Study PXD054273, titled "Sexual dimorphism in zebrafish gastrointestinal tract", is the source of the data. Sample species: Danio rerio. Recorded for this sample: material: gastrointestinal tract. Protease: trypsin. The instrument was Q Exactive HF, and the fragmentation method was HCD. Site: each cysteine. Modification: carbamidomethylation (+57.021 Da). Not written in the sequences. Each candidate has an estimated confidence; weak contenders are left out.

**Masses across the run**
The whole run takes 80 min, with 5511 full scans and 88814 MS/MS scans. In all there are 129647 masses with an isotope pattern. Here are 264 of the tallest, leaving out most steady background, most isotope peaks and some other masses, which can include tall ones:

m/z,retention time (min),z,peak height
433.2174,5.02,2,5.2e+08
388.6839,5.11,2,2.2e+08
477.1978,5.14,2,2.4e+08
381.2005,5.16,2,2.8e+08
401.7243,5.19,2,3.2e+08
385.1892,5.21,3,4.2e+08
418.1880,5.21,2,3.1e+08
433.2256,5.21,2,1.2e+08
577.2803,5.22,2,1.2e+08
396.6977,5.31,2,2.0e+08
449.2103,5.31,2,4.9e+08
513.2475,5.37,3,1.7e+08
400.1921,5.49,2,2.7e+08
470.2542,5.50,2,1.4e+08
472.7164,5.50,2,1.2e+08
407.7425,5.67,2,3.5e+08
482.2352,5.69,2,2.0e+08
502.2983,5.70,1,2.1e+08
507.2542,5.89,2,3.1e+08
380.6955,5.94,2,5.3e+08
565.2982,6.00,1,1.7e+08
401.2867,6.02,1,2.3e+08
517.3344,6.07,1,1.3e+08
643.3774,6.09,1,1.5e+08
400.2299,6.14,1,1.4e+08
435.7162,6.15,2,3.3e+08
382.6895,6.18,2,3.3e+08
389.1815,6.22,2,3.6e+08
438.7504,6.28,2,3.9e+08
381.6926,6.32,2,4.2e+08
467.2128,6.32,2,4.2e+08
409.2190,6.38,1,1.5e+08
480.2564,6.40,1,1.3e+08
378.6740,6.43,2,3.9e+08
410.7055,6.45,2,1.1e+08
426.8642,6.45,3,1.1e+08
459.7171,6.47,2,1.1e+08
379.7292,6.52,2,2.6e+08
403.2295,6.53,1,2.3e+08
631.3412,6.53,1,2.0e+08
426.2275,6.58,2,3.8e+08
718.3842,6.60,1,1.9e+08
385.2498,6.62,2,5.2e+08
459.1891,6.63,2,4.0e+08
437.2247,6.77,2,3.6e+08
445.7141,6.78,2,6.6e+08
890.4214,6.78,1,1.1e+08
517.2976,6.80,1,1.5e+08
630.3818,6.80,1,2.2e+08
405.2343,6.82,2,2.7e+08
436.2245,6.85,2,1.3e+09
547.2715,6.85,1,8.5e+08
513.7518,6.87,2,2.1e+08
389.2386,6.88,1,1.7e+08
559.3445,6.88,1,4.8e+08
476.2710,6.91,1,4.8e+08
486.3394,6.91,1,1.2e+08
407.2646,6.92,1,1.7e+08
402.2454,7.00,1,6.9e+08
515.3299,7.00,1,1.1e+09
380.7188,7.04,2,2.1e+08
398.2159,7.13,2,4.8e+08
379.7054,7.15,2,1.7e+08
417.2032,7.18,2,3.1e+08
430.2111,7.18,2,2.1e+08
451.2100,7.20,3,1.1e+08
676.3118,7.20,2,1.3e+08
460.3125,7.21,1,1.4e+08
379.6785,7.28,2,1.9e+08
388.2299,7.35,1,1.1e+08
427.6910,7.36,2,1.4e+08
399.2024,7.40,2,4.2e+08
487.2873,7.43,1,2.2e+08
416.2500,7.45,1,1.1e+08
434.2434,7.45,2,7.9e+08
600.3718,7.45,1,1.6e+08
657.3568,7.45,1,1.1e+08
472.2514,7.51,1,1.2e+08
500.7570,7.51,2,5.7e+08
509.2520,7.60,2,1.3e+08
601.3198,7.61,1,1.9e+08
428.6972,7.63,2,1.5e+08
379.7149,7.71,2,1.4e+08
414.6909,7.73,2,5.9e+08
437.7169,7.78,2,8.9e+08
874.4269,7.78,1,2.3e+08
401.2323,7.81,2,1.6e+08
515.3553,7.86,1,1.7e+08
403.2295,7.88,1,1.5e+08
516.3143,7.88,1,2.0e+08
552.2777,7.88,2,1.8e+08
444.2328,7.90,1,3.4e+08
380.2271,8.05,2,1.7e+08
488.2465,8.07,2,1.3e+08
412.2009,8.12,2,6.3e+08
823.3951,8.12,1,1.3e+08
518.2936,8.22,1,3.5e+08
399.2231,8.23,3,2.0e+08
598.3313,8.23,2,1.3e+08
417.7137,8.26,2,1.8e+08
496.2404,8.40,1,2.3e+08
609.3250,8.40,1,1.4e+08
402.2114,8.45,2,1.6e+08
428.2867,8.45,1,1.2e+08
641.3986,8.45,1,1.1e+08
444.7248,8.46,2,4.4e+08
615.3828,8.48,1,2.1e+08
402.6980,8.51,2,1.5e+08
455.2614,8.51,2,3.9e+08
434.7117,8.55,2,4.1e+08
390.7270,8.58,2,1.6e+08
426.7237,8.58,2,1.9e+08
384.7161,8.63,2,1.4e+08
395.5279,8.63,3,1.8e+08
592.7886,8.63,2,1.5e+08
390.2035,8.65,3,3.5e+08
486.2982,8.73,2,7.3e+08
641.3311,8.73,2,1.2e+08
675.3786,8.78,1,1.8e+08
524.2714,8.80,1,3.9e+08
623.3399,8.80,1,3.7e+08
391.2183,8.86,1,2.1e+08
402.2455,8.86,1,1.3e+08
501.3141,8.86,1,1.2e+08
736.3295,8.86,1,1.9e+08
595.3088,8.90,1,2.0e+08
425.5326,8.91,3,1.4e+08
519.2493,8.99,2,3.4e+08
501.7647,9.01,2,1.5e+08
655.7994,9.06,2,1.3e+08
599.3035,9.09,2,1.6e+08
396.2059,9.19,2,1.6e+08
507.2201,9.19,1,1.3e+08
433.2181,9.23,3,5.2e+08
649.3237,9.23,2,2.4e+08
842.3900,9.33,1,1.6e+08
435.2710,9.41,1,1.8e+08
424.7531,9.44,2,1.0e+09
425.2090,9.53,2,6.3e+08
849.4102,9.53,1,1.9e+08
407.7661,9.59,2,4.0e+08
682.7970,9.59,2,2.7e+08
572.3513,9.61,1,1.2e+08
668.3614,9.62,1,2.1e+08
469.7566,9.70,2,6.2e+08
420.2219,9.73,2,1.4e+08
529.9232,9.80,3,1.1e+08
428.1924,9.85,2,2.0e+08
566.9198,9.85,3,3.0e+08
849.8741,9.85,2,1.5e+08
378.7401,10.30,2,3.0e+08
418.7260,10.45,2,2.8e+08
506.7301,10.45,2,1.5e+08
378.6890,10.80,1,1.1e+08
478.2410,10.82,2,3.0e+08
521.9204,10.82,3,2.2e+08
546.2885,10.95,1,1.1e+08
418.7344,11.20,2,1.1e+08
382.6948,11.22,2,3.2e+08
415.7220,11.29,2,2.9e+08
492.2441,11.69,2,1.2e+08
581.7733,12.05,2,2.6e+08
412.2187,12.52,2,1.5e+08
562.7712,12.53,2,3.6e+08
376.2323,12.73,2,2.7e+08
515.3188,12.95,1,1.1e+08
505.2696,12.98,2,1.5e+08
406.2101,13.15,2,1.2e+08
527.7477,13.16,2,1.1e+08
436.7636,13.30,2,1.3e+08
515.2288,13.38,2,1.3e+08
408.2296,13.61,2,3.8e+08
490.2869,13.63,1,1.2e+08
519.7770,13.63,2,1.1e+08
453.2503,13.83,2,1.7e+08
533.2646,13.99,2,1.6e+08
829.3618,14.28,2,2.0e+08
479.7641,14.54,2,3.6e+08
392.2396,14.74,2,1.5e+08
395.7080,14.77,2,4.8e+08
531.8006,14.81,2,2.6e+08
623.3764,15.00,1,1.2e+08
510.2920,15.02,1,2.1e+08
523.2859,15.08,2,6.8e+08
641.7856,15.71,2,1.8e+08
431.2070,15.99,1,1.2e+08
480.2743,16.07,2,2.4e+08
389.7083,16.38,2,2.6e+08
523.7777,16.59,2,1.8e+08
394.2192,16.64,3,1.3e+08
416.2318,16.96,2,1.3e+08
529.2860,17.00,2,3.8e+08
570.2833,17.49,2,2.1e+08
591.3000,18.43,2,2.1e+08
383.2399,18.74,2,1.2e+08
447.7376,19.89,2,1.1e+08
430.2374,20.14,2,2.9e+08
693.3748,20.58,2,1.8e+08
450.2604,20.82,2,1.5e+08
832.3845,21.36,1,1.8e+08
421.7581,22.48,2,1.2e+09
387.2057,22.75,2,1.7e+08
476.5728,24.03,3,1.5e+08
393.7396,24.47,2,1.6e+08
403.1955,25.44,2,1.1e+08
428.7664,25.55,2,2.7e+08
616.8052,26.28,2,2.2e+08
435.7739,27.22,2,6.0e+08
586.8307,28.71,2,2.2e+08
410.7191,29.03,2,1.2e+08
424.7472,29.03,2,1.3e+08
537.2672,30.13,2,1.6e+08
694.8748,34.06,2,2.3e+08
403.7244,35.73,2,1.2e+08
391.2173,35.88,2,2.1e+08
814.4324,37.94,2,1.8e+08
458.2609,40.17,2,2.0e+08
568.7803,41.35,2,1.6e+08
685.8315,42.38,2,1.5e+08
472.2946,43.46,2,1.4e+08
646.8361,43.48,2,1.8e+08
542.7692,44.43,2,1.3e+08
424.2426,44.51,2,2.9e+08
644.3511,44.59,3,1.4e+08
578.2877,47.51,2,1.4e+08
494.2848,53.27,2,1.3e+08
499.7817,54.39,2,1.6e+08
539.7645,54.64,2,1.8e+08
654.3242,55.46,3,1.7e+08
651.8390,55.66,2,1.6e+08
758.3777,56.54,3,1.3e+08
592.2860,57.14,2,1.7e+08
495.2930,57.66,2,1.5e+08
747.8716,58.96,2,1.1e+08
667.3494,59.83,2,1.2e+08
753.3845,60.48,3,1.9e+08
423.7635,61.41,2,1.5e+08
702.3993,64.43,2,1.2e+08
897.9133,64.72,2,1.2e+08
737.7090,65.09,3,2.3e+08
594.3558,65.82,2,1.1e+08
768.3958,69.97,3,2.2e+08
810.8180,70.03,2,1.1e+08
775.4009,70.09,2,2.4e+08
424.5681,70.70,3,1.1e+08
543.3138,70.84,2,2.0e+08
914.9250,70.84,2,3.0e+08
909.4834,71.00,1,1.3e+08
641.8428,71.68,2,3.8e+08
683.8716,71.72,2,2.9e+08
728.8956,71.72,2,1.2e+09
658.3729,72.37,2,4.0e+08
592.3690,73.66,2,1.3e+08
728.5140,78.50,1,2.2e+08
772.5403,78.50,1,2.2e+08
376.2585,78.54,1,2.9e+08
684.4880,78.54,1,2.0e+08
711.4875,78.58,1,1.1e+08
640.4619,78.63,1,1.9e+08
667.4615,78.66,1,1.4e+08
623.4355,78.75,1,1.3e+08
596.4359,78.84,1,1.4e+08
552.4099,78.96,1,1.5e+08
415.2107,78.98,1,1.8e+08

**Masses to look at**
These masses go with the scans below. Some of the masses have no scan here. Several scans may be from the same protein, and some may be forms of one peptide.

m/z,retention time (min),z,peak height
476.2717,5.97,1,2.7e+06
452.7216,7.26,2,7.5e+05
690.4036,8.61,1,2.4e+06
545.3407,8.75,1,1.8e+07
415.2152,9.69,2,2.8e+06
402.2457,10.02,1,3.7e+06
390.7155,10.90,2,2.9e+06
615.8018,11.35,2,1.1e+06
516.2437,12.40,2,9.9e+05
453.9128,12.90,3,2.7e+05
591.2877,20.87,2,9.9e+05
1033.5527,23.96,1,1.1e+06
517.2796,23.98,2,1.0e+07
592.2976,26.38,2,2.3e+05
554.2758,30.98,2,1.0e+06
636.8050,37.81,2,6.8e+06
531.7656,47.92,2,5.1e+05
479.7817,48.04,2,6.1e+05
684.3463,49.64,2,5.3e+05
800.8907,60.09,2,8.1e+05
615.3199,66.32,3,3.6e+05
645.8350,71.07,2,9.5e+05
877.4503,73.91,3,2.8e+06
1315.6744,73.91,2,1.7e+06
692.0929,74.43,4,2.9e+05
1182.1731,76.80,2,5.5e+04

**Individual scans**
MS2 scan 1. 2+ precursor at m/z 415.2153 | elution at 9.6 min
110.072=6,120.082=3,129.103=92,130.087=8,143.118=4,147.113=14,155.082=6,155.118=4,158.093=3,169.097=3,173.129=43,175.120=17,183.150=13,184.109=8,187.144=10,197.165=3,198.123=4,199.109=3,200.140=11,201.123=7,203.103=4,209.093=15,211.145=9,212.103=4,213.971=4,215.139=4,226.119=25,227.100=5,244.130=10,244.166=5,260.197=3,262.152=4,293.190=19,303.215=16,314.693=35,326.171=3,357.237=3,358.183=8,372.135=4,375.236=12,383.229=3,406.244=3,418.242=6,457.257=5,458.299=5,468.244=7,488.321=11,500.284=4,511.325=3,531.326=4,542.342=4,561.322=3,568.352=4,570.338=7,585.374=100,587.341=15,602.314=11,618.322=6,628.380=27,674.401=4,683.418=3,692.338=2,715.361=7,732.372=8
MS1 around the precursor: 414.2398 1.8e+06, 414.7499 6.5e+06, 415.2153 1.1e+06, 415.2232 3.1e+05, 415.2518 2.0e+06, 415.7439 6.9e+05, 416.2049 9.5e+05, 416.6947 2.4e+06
First choice: PNCPTLK - 0.65
Explained peaks:
ion	m/z
y(1)-H2O	129.103
y(1)-NH3	130.087
y(1)	147.113
a(2)	184.109
b(2)	212.103
y(2)	260.197
b(3)	372.135
y(4)	458.299
y(6)	732.372

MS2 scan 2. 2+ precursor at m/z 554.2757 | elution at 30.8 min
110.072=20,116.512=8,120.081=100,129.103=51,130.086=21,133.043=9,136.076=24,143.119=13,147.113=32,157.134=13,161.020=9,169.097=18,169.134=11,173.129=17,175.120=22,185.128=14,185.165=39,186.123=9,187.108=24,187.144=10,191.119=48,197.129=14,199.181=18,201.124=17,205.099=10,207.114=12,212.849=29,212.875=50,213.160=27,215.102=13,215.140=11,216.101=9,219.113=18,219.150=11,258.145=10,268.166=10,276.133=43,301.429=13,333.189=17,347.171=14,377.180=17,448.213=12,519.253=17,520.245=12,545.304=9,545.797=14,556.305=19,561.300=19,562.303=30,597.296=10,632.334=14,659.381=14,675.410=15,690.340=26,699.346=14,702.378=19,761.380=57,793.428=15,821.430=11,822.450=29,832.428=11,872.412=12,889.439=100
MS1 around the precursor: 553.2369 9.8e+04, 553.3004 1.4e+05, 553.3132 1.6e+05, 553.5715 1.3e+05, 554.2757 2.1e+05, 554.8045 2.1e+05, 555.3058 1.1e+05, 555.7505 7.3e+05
First choice: AFGAAEAISDR - 0.99
Explained peaks:
ion	m/z
imm. F	120.081
y(1)	175.120
a(2)	191.119
b(2)	219.113
b(3)	276.133
b(4)	347.171
y(3)	377.180
y(5)	561.300
y(6)	690.340
y(7)	761.380
y(8)	832.428
y(9)-NH3	872.412
y(9)	889.439

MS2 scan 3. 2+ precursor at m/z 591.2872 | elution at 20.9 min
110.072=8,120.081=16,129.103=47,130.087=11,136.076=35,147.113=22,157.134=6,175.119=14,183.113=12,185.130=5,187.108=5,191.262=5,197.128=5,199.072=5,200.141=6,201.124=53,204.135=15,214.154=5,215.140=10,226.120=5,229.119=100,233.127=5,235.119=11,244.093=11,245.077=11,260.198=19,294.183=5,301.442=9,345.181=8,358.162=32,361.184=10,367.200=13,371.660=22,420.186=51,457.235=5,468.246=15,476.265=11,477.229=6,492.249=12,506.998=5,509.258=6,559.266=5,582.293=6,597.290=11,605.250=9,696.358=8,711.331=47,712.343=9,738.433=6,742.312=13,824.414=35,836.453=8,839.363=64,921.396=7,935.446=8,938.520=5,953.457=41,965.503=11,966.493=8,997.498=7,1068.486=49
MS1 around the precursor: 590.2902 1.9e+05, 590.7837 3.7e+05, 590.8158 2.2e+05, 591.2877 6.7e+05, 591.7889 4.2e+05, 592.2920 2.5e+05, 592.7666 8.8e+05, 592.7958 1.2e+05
First choice: IDEINETYGK - 0.99
Explained peaks:
ion	m/z
y(1)-H2O	129.103
y(1)-NH3	130.087
imm. Y	136.076
y(1)	147.113
y(2)-NH3	187.108
a(2)	201.124
y(2)	204.135
b(2)	229.119
internal NE	244.093
internal DE	245.077
b(3)	358.162
y(3)	367.200
y(4)	468.246
y(8)++	477.229
y(5)	597.290
y(6)	711.331
y(7)	824.414
y(8)-H2O	935.446
y(8)	953.457
y(9)	1068.486

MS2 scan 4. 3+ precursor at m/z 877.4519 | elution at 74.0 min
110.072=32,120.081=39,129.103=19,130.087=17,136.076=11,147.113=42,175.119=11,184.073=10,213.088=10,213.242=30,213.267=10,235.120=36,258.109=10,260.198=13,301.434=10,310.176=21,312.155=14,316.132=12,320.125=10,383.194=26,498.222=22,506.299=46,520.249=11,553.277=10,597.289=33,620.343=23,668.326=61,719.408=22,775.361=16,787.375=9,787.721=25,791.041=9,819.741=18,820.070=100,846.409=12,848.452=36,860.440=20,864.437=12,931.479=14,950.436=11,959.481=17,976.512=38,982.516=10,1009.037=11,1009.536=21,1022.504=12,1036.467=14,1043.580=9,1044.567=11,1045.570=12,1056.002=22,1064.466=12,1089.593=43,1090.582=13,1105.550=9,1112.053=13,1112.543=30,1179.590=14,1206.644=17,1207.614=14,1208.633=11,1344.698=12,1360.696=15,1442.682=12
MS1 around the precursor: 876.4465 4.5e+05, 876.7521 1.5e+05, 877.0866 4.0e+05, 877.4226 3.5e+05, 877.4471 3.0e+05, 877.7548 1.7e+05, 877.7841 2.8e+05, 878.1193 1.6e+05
First choice: DPVADVAPVGTTFGDVLQEVNPVYK - 0.99
Explained peaks:
ion	m/z
imm. F	120.081
y(1)-H2O	129.103
y(1)-NH3	130.087
imm. Y	136.076
y(1)	147.113
b(2)	213.088
internal QE	258.109
y(2)	310.176
b(3)	312.155
internal FGD	320.125
b(4)	383.194
b(5)	498.222
y(4)	506.299
b(6)	597.289
y(5)	620.343
b(7)	668.326
y(6)	719.408
y(7)	848.452
b(9)	864.437
y(8)-NH3	959.481
y(8)	976.512
b(11)	1022.504
y(9)	1089.593
b(12)-H2O	1105.550
y(12)	1360.696
b(15)	1442.682

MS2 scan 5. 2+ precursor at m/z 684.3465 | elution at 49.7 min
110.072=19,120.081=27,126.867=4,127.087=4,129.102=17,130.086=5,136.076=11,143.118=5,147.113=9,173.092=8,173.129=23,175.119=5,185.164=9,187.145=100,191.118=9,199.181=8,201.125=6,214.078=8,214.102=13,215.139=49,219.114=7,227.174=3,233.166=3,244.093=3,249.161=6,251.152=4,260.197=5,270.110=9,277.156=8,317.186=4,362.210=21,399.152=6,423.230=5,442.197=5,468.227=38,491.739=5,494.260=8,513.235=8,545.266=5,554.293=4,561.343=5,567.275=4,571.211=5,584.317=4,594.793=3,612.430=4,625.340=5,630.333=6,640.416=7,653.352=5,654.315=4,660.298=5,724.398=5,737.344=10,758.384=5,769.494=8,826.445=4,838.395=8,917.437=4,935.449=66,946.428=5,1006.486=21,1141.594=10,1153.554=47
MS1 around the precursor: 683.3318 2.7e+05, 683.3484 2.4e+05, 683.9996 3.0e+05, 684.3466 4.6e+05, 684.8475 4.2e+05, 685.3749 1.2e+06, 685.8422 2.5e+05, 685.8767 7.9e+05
First choice: TIFAPTNEAFEK - 0.99
Explained peaks:
ion	m/z
imm. F	120.081
y(1)-H2O	129.102
y(1)-NH3	130.086
y(1)	147.113
a(2)	187.145
internal FA-CO	191.118
b(2)	215.139
internal FA	219.114
internal NE	244.093
b(3)	362.210
internal PTNE	442.197
y(8)++	468.227
y(4)	494.260
internal PTNEA	513.235
internal PTNEAF	660.298
y(6)	737.344
y(7)	838.395
y(8)-H2O	917.437
y(8)	935.449
y(9)	1006.486
y(10)	1153.554

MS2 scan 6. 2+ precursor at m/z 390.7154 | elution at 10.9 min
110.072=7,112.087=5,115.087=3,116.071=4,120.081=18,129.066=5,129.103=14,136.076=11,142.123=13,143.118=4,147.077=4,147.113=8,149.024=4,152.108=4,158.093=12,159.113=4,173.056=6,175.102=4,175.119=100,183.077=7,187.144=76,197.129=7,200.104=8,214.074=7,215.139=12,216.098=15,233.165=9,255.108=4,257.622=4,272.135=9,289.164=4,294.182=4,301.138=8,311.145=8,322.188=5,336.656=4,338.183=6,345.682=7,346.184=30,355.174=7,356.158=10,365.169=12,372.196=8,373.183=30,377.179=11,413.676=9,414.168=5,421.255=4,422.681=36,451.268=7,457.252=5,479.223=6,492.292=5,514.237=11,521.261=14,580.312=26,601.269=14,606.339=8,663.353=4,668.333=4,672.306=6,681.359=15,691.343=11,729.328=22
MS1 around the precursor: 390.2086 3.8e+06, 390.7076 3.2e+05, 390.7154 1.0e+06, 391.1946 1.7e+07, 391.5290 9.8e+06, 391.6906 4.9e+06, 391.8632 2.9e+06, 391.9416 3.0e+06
First choice: VTGQTFK - 0.60; or VGTSAAFK - 0.15
More than one sequence is compatible with the scan.
Explained peaks under the best match:
ion	m/z
imm. F	120.081
y(1)-H2O	129.103
y(1)	147.113
y(2)	294.182
y(5)	580.312
y(6)-H2O	663.353
y(6)	681.359

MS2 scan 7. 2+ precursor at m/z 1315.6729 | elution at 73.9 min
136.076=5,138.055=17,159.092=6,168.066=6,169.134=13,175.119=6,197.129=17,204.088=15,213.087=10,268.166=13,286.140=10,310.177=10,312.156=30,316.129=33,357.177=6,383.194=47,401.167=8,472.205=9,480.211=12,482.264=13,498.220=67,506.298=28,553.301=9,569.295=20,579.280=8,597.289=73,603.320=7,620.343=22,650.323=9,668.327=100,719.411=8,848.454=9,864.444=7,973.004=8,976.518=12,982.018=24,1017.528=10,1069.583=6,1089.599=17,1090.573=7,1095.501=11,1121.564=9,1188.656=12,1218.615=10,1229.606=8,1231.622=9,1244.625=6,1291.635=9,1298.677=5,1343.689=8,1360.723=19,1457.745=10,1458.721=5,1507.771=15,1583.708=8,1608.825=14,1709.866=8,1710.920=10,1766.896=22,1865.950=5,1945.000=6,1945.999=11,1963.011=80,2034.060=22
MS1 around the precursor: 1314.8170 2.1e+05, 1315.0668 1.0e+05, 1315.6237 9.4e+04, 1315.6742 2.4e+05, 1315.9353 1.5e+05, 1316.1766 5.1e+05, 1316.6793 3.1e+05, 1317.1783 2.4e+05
Same neutral mass as scan 4, in a different charge state and at about the same time. Shared peaks include that scan's y(2), y(4), y(5), y(6), y(7), y(8), y(9) and y(12).
First choice: DPVADVAPVGTTFGDVLQEVNPVYK - 0.99
Explained peaks:
ion	m/z
imm. Y	136.076
internal PV-CO	169.134
internal PV	197.129
b(2)	213.087
internal PVA	268.166
internal VAD	286.140
y(2)	310.177
b(3)	312.156
internal QEV	357.177
b(4)	383.194
b(5)-H2O	480.211
internal PVADV	482.264
b(5)	498.220
y(4)	506.298
internal PVADVA	553.301
a(6)	569.295
b(6)-H2O	579.280
b(6)	597.289
y(5)-NH3	603.320
y(5)	620.343
b(7)-H2O	650.323
b(7)	668.327
y(6)	719.411
y(7)	848.454
b(9)	864.444
y(18)-H2O++	973.004
y(8)	976.518
y(18)++	982.018
y(19)++	1017.528
y(9)	1089.599
y(10)	1188.656
y(12)-NH3	1343.689
y(12)	1360.723
y(13)	1507.771
y(14)	1608.825
y(15)	1709.866
y(16)	1766.896
y(17)	1865.950
y(18)-H2O	1945.000
y(18)-NH3	1945.999
y(18)	1963.011
y(19)	2034.060

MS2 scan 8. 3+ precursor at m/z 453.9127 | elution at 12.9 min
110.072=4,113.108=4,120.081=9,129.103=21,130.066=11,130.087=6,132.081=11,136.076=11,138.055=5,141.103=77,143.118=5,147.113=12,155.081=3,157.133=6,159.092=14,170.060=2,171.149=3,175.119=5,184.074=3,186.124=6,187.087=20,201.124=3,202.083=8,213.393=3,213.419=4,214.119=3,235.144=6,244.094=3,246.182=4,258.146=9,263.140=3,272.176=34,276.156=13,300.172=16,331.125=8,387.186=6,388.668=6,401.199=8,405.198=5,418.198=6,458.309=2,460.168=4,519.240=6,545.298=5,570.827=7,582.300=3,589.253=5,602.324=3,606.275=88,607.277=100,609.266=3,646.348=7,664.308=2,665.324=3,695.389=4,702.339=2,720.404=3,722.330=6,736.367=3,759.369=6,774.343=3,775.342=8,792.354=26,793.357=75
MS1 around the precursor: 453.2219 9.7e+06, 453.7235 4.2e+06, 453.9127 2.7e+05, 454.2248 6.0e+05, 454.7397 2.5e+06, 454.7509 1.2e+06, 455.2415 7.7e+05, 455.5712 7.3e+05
First choice: not identified

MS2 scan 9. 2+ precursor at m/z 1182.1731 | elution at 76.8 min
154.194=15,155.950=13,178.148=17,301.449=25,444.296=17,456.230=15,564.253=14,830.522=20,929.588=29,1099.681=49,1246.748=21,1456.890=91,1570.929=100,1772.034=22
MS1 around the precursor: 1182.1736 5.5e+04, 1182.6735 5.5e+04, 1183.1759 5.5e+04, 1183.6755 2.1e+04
First choice: VSSFATSINPLFGIVTSVVAVVR - 0.90
Explained peaks:
ion	m/z
y(4)	444.296
y(8)	830.522
y(9)	929.588
y(11)	1099.681
y(12)	1246.748
y(14)	1456.890
y(15)	1570.929

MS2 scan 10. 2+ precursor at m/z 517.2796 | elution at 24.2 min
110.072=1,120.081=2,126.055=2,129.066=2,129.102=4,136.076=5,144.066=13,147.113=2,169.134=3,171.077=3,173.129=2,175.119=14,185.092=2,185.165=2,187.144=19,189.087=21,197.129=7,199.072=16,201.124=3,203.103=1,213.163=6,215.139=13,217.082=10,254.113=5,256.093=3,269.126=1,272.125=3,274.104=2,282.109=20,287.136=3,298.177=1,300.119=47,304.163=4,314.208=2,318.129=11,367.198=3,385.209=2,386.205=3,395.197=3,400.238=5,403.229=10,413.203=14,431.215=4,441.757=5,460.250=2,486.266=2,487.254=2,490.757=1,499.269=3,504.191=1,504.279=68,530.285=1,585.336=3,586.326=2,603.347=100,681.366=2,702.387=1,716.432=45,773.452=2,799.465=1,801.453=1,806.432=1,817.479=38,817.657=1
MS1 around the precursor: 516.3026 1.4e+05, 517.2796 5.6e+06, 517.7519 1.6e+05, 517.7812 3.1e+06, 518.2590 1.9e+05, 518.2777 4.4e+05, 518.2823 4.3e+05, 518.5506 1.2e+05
First choice: DTTLVTVER - 0.99
Explained peaks:
ion	m/z
internal VT-CO	173.129
y(1)	175.119
internal TT-H2O	185.092
internal TL-CO	187.144
a(2)	189.087
internal TL-H2O	197.129
b(2)-H2O	199.072
internal VT	201.124
internal TT	203.103
internal TL	215.139
b(2)	217.082
y(2)-NH3	287.136
b(3)-H2O	300.119
y(2)	304.163
internal TLV	314.208
b(3)	318.129
y(3)-NH3	386.205
y(7)-H2O++	400.238
y(3)	403.229
b(4)-H2O	413.203
b(4)	431.215
y(4)-H2O	486.266
y(4)-NH3	487.254
y(4)	504.279
b(5)	530.285
y(5)-H2O	585.336
y(5)-NH3	586.326
y(5)	603.347
y(6)	716.432
y(7)-H2O	799.465
y(7)	817.479

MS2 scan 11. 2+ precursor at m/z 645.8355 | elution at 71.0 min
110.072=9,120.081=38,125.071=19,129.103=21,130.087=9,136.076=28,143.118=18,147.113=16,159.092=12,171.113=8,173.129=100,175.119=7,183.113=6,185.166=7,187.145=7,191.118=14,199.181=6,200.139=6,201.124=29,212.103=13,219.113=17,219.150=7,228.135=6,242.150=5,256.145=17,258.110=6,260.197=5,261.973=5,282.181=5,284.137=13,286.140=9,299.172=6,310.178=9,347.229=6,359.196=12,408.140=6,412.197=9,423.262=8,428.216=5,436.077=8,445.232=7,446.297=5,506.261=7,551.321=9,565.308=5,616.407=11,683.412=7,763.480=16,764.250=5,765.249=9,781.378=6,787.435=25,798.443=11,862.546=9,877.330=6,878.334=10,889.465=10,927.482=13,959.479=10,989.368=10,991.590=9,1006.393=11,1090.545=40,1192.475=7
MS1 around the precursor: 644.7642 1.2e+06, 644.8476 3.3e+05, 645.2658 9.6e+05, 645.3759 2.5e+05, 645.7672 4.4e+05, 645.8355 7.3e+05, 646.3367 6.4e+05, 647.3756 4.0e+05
First choice: TVYEDFLLYK - 0.99
Explained peaks:
ion	m/z
imm. F	120.081
y(1)-H2O	129.103
y(1)-NH3	130.087
imm. Y	136.076
y(1)	147.113
a(2)	173.129
b(2)-H2O	183.113
b(2)	201.124
y(2)	310.178
internal YED	408.140
y(3)	423.262
y(5)	683.412
y(6)	798.443
y(7)	927.482
y(8)	1090.545

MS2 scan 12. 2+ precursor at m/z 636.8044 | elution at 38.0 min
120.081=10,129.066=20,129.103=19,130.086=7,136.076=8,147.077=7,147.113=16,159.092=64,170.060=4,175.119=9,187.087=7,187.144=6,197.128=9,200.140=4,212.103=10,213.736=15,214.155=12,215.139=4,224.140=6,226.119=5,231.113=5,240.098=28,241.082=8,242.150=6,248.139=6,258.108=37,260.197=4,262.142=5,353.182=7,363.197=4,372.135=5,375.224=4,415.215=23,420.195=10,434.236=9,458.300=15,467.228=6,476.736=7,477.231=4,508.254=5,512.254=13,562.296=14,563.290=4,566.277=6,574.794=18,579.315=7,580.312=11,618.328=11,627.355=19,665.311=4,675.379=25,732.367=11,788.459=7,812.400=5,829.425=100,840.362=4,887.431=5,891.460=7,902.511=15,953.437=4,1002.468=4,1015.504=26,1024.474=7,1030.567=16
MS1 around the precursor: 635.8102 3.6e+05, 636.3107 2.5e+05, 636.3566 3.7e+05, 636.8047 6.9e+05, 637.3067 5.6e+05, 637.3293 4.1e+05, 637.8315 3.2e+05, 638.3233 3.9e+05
First choice: EQWPNCPTLK - 0.99
Explained peaks:
ion	m/z
y(1)-H2O	129.103
y(1)-NH3	130.086
y(1)	147.113
imm. W	159.092
internal TL-CO	187.144
internal TL-H2O	197.128
internal PN	212.103
internal TL	215.139
b(2)-H2O	240.098
b(2)-NH3	241.082
b(2)	258.108
y(2)	260.197
internal PNC	372.135
y(7)++	415.215
y(4)	458.300
y(8)++	508.254
y(5)	618.328
y(6)	732.367
y(7)-NH3	812.400
y(7)	829.425
y(8)	1015.504

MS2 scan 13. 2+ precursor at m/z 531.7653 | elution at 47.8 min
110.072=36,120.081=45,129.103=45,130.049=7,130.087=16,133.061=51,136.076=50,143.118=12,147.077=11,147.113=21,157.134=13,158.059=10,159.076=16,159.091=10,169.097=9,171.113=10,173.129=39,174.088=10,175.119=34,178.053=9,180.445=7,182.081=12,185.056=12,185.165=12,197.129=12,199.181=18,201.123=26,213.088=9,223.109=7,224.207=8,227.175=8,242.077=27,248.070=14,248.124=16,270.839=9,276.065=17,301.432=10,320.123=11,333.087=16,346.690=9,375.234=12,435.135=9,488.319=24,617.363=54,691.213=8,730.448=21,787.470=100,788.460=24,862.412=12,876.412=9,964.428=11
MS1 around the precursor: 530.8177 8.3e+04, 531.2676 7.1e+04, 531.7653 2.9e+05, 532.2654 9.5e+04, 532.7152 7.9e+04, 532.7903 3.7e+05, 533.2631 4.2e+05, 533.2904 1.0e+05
First choice: DCGLELSIR - 0.99
Explained peaks:
ion	m/z
y(1)	175.119
a(2)	248.070
b(2)	276.065
b(3)	333.087
y(3)	375.234
y(4)	488.319
y(5)	617.363
y(6)	730.448
y(7)	787.470

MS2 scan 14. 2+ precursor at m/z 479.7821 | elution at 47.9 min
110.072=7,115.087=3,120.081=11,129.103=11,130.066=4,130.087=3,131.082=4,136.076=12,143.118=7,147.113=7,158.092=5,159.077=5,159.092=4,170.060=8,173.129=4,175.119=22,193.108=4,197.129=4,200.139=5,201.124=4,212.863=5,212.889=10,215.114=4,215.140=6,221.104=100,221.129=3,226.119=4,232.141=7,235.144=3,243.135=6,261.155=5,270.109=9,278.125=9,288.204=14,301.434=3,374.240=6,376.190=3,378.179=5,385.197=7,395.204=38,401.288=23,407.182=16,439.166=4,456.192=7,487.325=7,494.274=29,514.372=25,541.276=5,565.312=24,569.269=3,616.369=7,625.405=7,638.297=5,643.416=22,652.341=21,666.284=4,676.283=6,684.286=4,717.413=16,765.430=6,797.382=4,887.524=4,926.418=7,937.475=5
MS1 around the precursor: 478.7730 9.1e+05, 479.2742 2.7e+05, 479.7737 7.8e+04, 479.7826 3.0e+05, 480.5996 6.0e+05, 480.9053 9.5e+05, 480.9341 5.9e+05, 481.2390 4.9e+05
First choice: AGLTELLNK - 0.90
Explained peaks:
ion	m/z
y(1)-H2O	129.103
y(1)-NH3	130.087
y(1)	147.113
y(2)	261.155
y(3)	374.240
y(4)	487.325
y(5)	616.369
y(6)	717.413
y(8)	887.524

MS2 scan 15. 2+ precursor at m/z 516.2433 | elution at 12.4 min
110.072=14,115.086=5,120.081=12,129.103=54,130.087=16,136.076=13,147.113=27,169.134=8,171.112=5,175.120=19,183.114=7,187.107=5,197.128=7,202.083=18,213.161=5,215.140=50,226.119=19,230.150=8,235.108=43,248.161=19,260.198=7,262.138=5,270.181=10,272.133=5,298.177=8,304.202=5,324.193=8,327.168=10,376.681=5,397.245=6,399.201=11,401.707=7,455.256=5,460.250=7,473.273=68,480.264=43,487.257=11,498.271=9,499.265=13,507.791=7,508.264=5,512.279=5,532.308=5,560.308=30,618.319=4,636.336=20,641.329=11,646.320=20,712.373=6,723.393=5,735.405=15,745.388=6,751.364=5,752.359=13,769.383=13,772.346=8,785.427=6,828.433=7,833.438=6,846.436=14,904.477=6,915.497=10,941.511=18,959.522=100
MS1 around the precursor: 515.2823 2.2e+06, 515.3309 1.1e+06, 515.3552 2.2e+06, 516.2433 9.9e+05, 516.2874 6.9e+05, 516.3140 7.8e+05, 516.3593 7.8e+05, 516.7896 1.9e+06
First choice: DFQEIHDK - 0.99
Explained peaks:
ion	m/z
imm. H	110.072
imm. F	120.081
y(1)-H2O	129.103
y(1)-NH3	130.087
y(1)	147.113
a(2)	235.108
y(2)	262.138
y(6)-NH3++	376.681
y(3)	399.201
y(4)	512.279
y(5)	641.329
y(6)-H2O	751.364
y(6)-NH3	752.359
y(6)	769.383

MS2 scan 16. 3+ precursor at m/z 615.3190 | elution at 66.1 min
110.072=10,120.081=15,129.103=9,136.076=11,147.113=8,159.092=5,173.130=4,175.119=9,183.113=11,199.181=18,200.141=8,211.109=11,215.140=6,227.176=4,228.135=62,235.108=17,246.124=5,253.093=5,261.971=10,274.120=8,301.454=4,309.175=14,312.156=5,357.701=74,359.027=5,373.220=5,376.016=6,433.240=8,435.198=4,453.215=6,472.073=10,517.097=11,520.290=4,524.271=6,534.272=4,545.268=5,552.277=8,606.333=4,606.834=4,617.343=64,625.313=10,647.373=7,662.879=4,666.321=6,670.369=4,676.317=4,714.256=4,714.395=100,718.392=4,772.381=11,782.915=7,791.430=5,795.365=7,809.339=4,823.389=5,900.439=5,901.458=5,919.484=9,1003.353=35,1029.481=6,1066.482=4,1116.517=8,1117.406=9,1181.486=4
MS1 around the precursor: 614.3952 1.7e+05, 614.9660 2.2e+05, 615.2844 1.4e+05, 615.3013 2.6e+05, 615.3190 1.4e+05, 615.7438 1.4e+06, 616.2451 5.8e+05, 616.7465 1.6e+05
First choice: DFQEIHDKLEIISEK - 0.90
Explained peaks:
ion	m/z
imm. H	110.072
imm. F	120.081
y(1)-H2O	129.103
y(1)	147.113
a(2)	235.108
y(10)++	606.333
y(10)++ 13C	606.834
y(11)++	662.879
y(6)	718.392
y(13)-NH3++	782.915
y(13)++	791.430
Likely co-fragmented peptide: HDLSVNEEGSQTISAQK, 3+, precursor 614.96. Ions: b(2) 253.093, y(4) 433.240, b(5) 552.277, y(6) 647.373, b(6) 666.321, b(7) 795.365, y(9) 919.484

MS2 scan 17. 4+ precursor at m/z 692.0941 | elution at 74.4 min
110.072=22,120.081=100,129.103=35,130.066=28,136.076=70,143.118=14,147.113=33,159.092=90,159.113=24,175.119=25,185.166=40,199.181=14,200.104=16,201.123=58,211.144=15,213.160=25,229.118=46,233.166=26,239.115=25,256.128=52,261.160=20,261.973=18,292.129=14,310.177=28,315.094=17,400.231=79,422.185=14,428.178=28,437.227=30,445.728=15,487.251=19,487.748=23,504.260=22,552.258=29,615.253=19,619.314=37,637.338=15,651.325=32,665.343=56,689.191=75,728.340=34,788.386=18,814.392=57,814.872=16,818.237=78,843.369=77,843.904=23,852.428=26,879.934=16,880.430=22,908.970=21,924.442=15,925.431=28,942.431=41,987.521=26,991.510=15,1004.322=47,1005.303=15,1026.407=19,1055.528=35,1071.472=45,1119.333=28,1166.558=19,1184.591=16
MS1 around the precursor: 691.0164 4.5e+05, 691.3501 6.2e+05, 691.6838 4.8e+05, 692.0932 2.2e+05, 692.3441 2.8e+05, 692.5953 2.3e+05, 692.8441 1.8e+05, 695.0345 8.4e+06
First choice: VEWHIPQTAQAGTYQIQYFGHYK - 0.99
Explained peaks:
ion	m/z
imm. H	110.072
imm. F	120.081
y(1)-H2O	129.103
imm. Y	136.076
y(1)	147.113
imm. W	159.092
internal AQ	200.104
a(2)	201.123
internal IP	211.144
b(2)	229.118
internal YQ	292.129
y(2)	310.177
b(7)++	445.728
b(8)-H2O++	487.251
b(8)-NH3++	487.748
y(4)	504.260
b(4)	552.258
y(5)	651.325
b(5)	665.343
y(13)++	788.386
y(6)	814.392
y(14)-NH3++	843.904
y(14)++	852.428
y(7)-NH3	925.431
b(8)	991.510
y(8)	1055.528
y(9)-NH3	1166.558

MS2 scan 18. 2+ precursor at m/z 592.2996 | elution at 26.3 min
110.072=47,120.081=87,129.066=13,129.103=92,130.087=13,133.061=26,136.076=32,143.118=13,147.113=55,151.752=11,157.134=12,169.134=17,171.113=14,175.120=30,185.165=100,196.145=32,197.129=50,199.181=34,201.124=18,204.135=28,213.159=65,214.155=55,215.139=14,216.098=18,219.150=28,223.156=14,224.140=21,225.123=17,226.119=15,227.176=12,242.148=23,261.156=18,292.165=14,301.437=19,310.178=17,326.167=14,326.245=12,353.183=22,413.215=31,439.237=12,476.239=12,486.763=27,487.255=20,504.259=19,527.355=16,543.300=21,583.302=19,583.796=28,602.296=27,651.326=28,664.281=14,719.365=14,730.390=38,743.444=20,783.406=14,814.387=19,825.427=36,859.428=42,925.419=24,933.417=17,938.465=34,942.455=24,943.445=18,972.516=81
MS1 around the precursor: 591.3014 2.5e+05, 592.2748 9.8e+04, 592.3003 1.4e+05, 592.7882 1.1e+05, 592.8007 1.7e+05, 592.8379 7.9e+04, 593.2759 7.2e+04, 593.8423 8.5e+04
Compared with scan 17, this peptide measures about 1581.76 Da lighter. Recurring here: scan 17's y(1), y(2), y(4), y(5) and y(6).
First choice: QIQYFGHYK - 0.99
Explained peaks:
ion	m/z
imm. H	110.072
imm. F	120.081
y(1)-H2O	129.103
y(1)-NH3	130.087
imm. Y	136.076
y(1)	147.113
a(2)	214.155
b(2)-H2O	224.140
b(2)-NH3	225.123
b(2)	242.148
y(2)-H2O	292.165
y(2)	310.178
y(5)++	326.167
b(3)-NH3	353.183
y(4)	504.259
prec-H2O++	583.302
y(5)	651.326
y(6)	814.387
y(7)-NH3	925.419
y(7)	942.455

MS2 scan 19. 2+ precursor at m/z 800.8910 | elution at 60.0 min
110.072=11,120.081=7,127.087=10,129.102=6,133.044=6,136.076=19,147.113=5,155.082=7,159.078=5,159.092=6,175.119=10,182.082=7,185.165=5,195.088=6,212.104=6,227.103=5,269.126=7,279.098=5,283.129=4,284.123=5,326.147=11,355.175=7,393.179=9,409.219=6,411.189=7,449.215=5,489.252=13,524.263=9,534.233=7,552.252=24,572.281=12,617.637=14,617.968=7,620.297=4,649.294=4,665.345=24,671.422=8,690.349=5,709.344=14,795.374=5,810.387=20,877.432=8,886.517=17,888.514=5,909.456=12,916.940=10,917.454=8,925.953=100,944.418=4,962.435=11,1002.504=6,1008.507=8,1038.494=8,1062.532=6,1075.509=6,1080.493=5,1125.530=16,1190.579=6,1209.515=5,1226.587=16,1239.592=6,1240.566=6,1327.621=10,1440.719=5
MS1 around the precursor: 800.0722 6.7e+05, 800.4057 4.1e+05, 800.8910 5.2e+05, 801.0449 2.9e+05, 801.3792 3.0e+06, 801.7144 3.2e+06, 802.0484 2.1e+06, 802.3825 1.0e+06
First choice: VEWHIPQTAQAGTY - 0.85
Explained peaks:
ion	m/z
imm. H	110.072
imm. Y	136.076
imm. W	159.092
y(1)	182.082
y(2)	283.129
y(4)-H2O	393.179
y(4)	411.189
a(4)	524.263
b(4)	552.252
b(5)	665.345
b(9)	1062.532
b(10)	1190.579

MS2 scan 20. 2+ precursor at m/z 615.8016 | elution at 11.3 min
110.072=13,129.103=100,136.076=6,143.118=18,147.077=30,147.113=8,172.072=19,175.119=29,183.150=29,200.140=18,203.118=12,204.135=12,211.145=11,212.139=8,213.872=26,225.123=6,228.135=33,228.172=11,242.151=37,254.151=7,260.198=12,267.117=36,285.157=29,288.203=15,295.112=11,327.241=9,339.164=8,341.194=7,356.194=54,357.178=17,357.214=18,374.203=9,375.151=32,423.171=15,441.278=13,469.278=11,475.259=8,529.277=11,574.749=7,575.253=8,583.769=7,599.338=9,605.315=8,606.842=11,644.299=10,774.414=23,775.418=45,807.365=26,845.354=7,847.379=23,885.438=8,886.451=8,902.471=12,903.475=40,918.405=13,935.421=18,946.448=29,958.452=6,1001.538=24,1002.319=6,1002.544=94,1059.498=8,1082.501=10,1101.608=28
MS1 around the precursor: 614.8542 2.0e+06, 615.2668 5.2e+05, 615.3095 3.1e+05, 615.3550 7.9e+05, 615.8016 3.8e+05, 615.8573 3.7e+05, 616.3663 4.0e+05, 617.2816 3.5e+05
First choice: NGLVEENQEAK - 0.90
Explained peaks:
ion	m/z
y(1)-H2O	129.103
y(1)	147.113
b(2)	172.072
y(2)-H2O	200.140
b(3)	285.157
y(7)	847.379
y(8)	946.448

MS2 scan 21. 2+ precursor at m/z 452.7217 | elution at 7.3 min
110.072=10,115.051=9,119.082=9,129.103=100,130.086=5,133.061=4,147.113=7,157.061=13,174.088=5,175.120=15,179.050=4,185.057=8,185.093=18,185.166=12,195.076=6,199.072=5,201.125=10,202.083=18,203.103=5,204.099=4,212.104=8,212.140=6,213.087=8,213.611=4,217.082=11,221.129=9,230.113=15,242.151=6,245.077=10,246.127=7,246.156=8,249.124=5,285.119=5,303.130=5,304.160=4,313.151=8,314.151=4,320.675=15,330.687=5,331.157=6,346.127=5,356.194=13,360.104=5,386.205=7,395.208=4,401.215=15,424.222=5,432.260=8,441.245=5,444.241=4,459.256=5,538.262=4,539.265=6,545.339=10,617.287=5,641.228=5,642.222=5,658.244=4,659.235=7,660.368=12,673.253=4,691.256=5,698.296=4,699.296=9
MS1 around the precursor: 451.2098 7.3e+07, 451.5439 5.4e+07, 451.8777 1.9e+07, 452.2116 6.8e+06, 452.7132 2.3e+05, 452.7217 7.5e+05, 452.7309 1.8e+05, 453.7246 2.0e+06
First choice: DEDLKER - 0.90
Explained peaks:
ion	m/z
y(1)	175.120
a(2)	217.082
b(2)	245.077
y(2)	304.160
y(5)++	330.687
b(3)	360.104
y(6)-H2O++	386.205
y(6)++	395.208
y(3)	432.260
y(4)	545.339
y(5)	660.368

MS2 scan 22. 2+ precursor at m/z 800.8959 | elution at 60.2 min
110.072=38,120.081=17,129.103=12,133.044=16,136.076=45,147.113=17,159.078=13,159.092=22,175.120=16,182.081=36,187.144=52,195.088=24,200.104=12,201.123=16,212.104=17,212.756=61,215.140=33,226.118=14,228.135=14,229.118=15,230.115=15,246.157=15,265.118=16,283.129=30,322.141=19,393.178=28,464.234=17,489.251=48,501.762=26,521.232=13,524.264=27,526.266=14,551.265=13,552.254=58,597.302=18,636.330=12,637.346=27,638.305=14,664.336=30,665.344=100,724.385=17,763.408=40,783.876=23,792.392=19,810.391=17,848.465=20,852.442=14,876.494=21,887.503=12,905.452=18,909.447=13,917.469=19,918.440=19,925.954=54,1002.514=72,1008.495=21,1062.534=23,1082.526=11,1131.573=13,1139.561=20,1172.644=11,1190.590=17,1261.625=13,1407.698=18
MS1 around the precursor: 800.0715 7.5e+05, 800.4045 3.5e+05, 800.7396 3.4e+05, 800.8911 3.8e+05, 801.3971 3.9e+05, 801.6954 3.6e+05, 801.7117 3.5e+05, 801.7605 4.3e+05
Same precursor as scan 19 and at about the same time. Recurring here: scan 19's b(4), b(5), b(9), b(10), y(1) and y(2).
First choice: VEWHIPQTAQAGTY - 0.90
Explained peaks:
ion	m/z
imm. H	110.072
imm. Y	136.076
imm. W	159.092
y(1)	182.081
a(2)	201.123
internal AGT-H2O	212.104
b(2)	229.118
internal AGT	230.115
y(2)-H2O	265.118
y(2)	283.129
y(3)-H2O	322.141
y(4)-H2O	393.178
y(5)-H2O	521.232
a(4)	524.264
b(4)	552.254
internal PQTAQA	597.302
a(5)	637.346
b(5)	665.344
y(9)-H2O	918.440
b(9)	1062.534
b(10)	1190.590
b(11)	1261.625

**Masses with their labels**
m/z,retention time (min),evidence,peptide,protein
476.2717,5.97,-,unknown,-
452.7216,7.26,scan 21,DEDLKER,-
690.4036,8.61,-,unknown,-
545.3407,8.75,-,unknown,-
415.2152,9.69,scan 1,PNCPTLK (uncertain),"ctsba, if the peptide is right"
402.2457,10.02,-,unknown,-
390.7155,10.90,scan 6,VTGQTFK (uncertain),-
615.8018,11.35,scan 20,NGLVEENQEAK,rpz2
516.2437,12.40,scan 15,DFQEIHDK,rpz2
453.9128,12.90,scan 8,unknown,-
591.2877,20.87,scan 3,IDEINETYGK,rpz2
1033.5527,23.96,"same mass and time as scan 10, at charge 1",DTTLVTVER,asah2
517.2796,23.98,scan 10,DTTLVTVER,asah2
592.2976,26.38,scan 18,QIQYFGHYK,asah2
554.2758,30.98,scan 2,AFGAAEAISDR,ctsba
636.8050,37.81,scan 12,EQWPNCPTLK,ctsba
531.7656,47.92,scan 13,DCGLELSIR,cers1
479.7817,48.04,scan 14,AGLTELLNK,tgfbi
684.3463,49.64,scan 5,TIFAPTNEAFEK,tgfbi
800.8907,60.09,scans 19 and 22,VEWHIPQTAQAGTY,asah2
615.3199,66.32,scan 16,DFQEIHDKLEIISEK,rpz2
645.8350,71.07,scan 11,TVYEDFLLYK,ctsba
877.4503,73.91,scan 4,DPVADVAPVGTTFGDVLQEVNPVYK,asah2
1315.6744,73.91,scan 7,DPVADVAPVGTTFGDVLQEVNPVYK,asah2
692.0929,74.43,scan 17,VEWHIPQTAQAGTYQIQYFGHYK,asah2
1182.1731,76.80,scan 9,VSSFATSINPLFGIVTSVVAVVR,rpz2

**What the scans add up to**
- Scans 2, 11 and 12: 3 peptides of Cathepsin B (ctsba, Q6PH75). These scans cover residues 87-96, 109-119 and 253-262 of its 330 residues. Scan 1 may belong here too.
- Scans 3, 9, 15, 16 and 20: 5 peptides of Rapunzel 2 (rpz2, B9VEN1). These scans cover residues 21-54, 56-70 and 80-89 of its 225 residues.
- Scans 4, 7, 10, 17, 18, 19 and 22: 5 peptides of Neutral ceramidase (asah2, Q5W7F1). These scans cover residues 604-628, 650-658 and 693-715 of its 743 residues.
- Scans 5 and 14: 2 peptides of Transforming growth factor-beta-induced protein ig-h3 (tgfbi, Q7T1R2). These scans cover residues 269-280 and 518-526 of its 677 residues.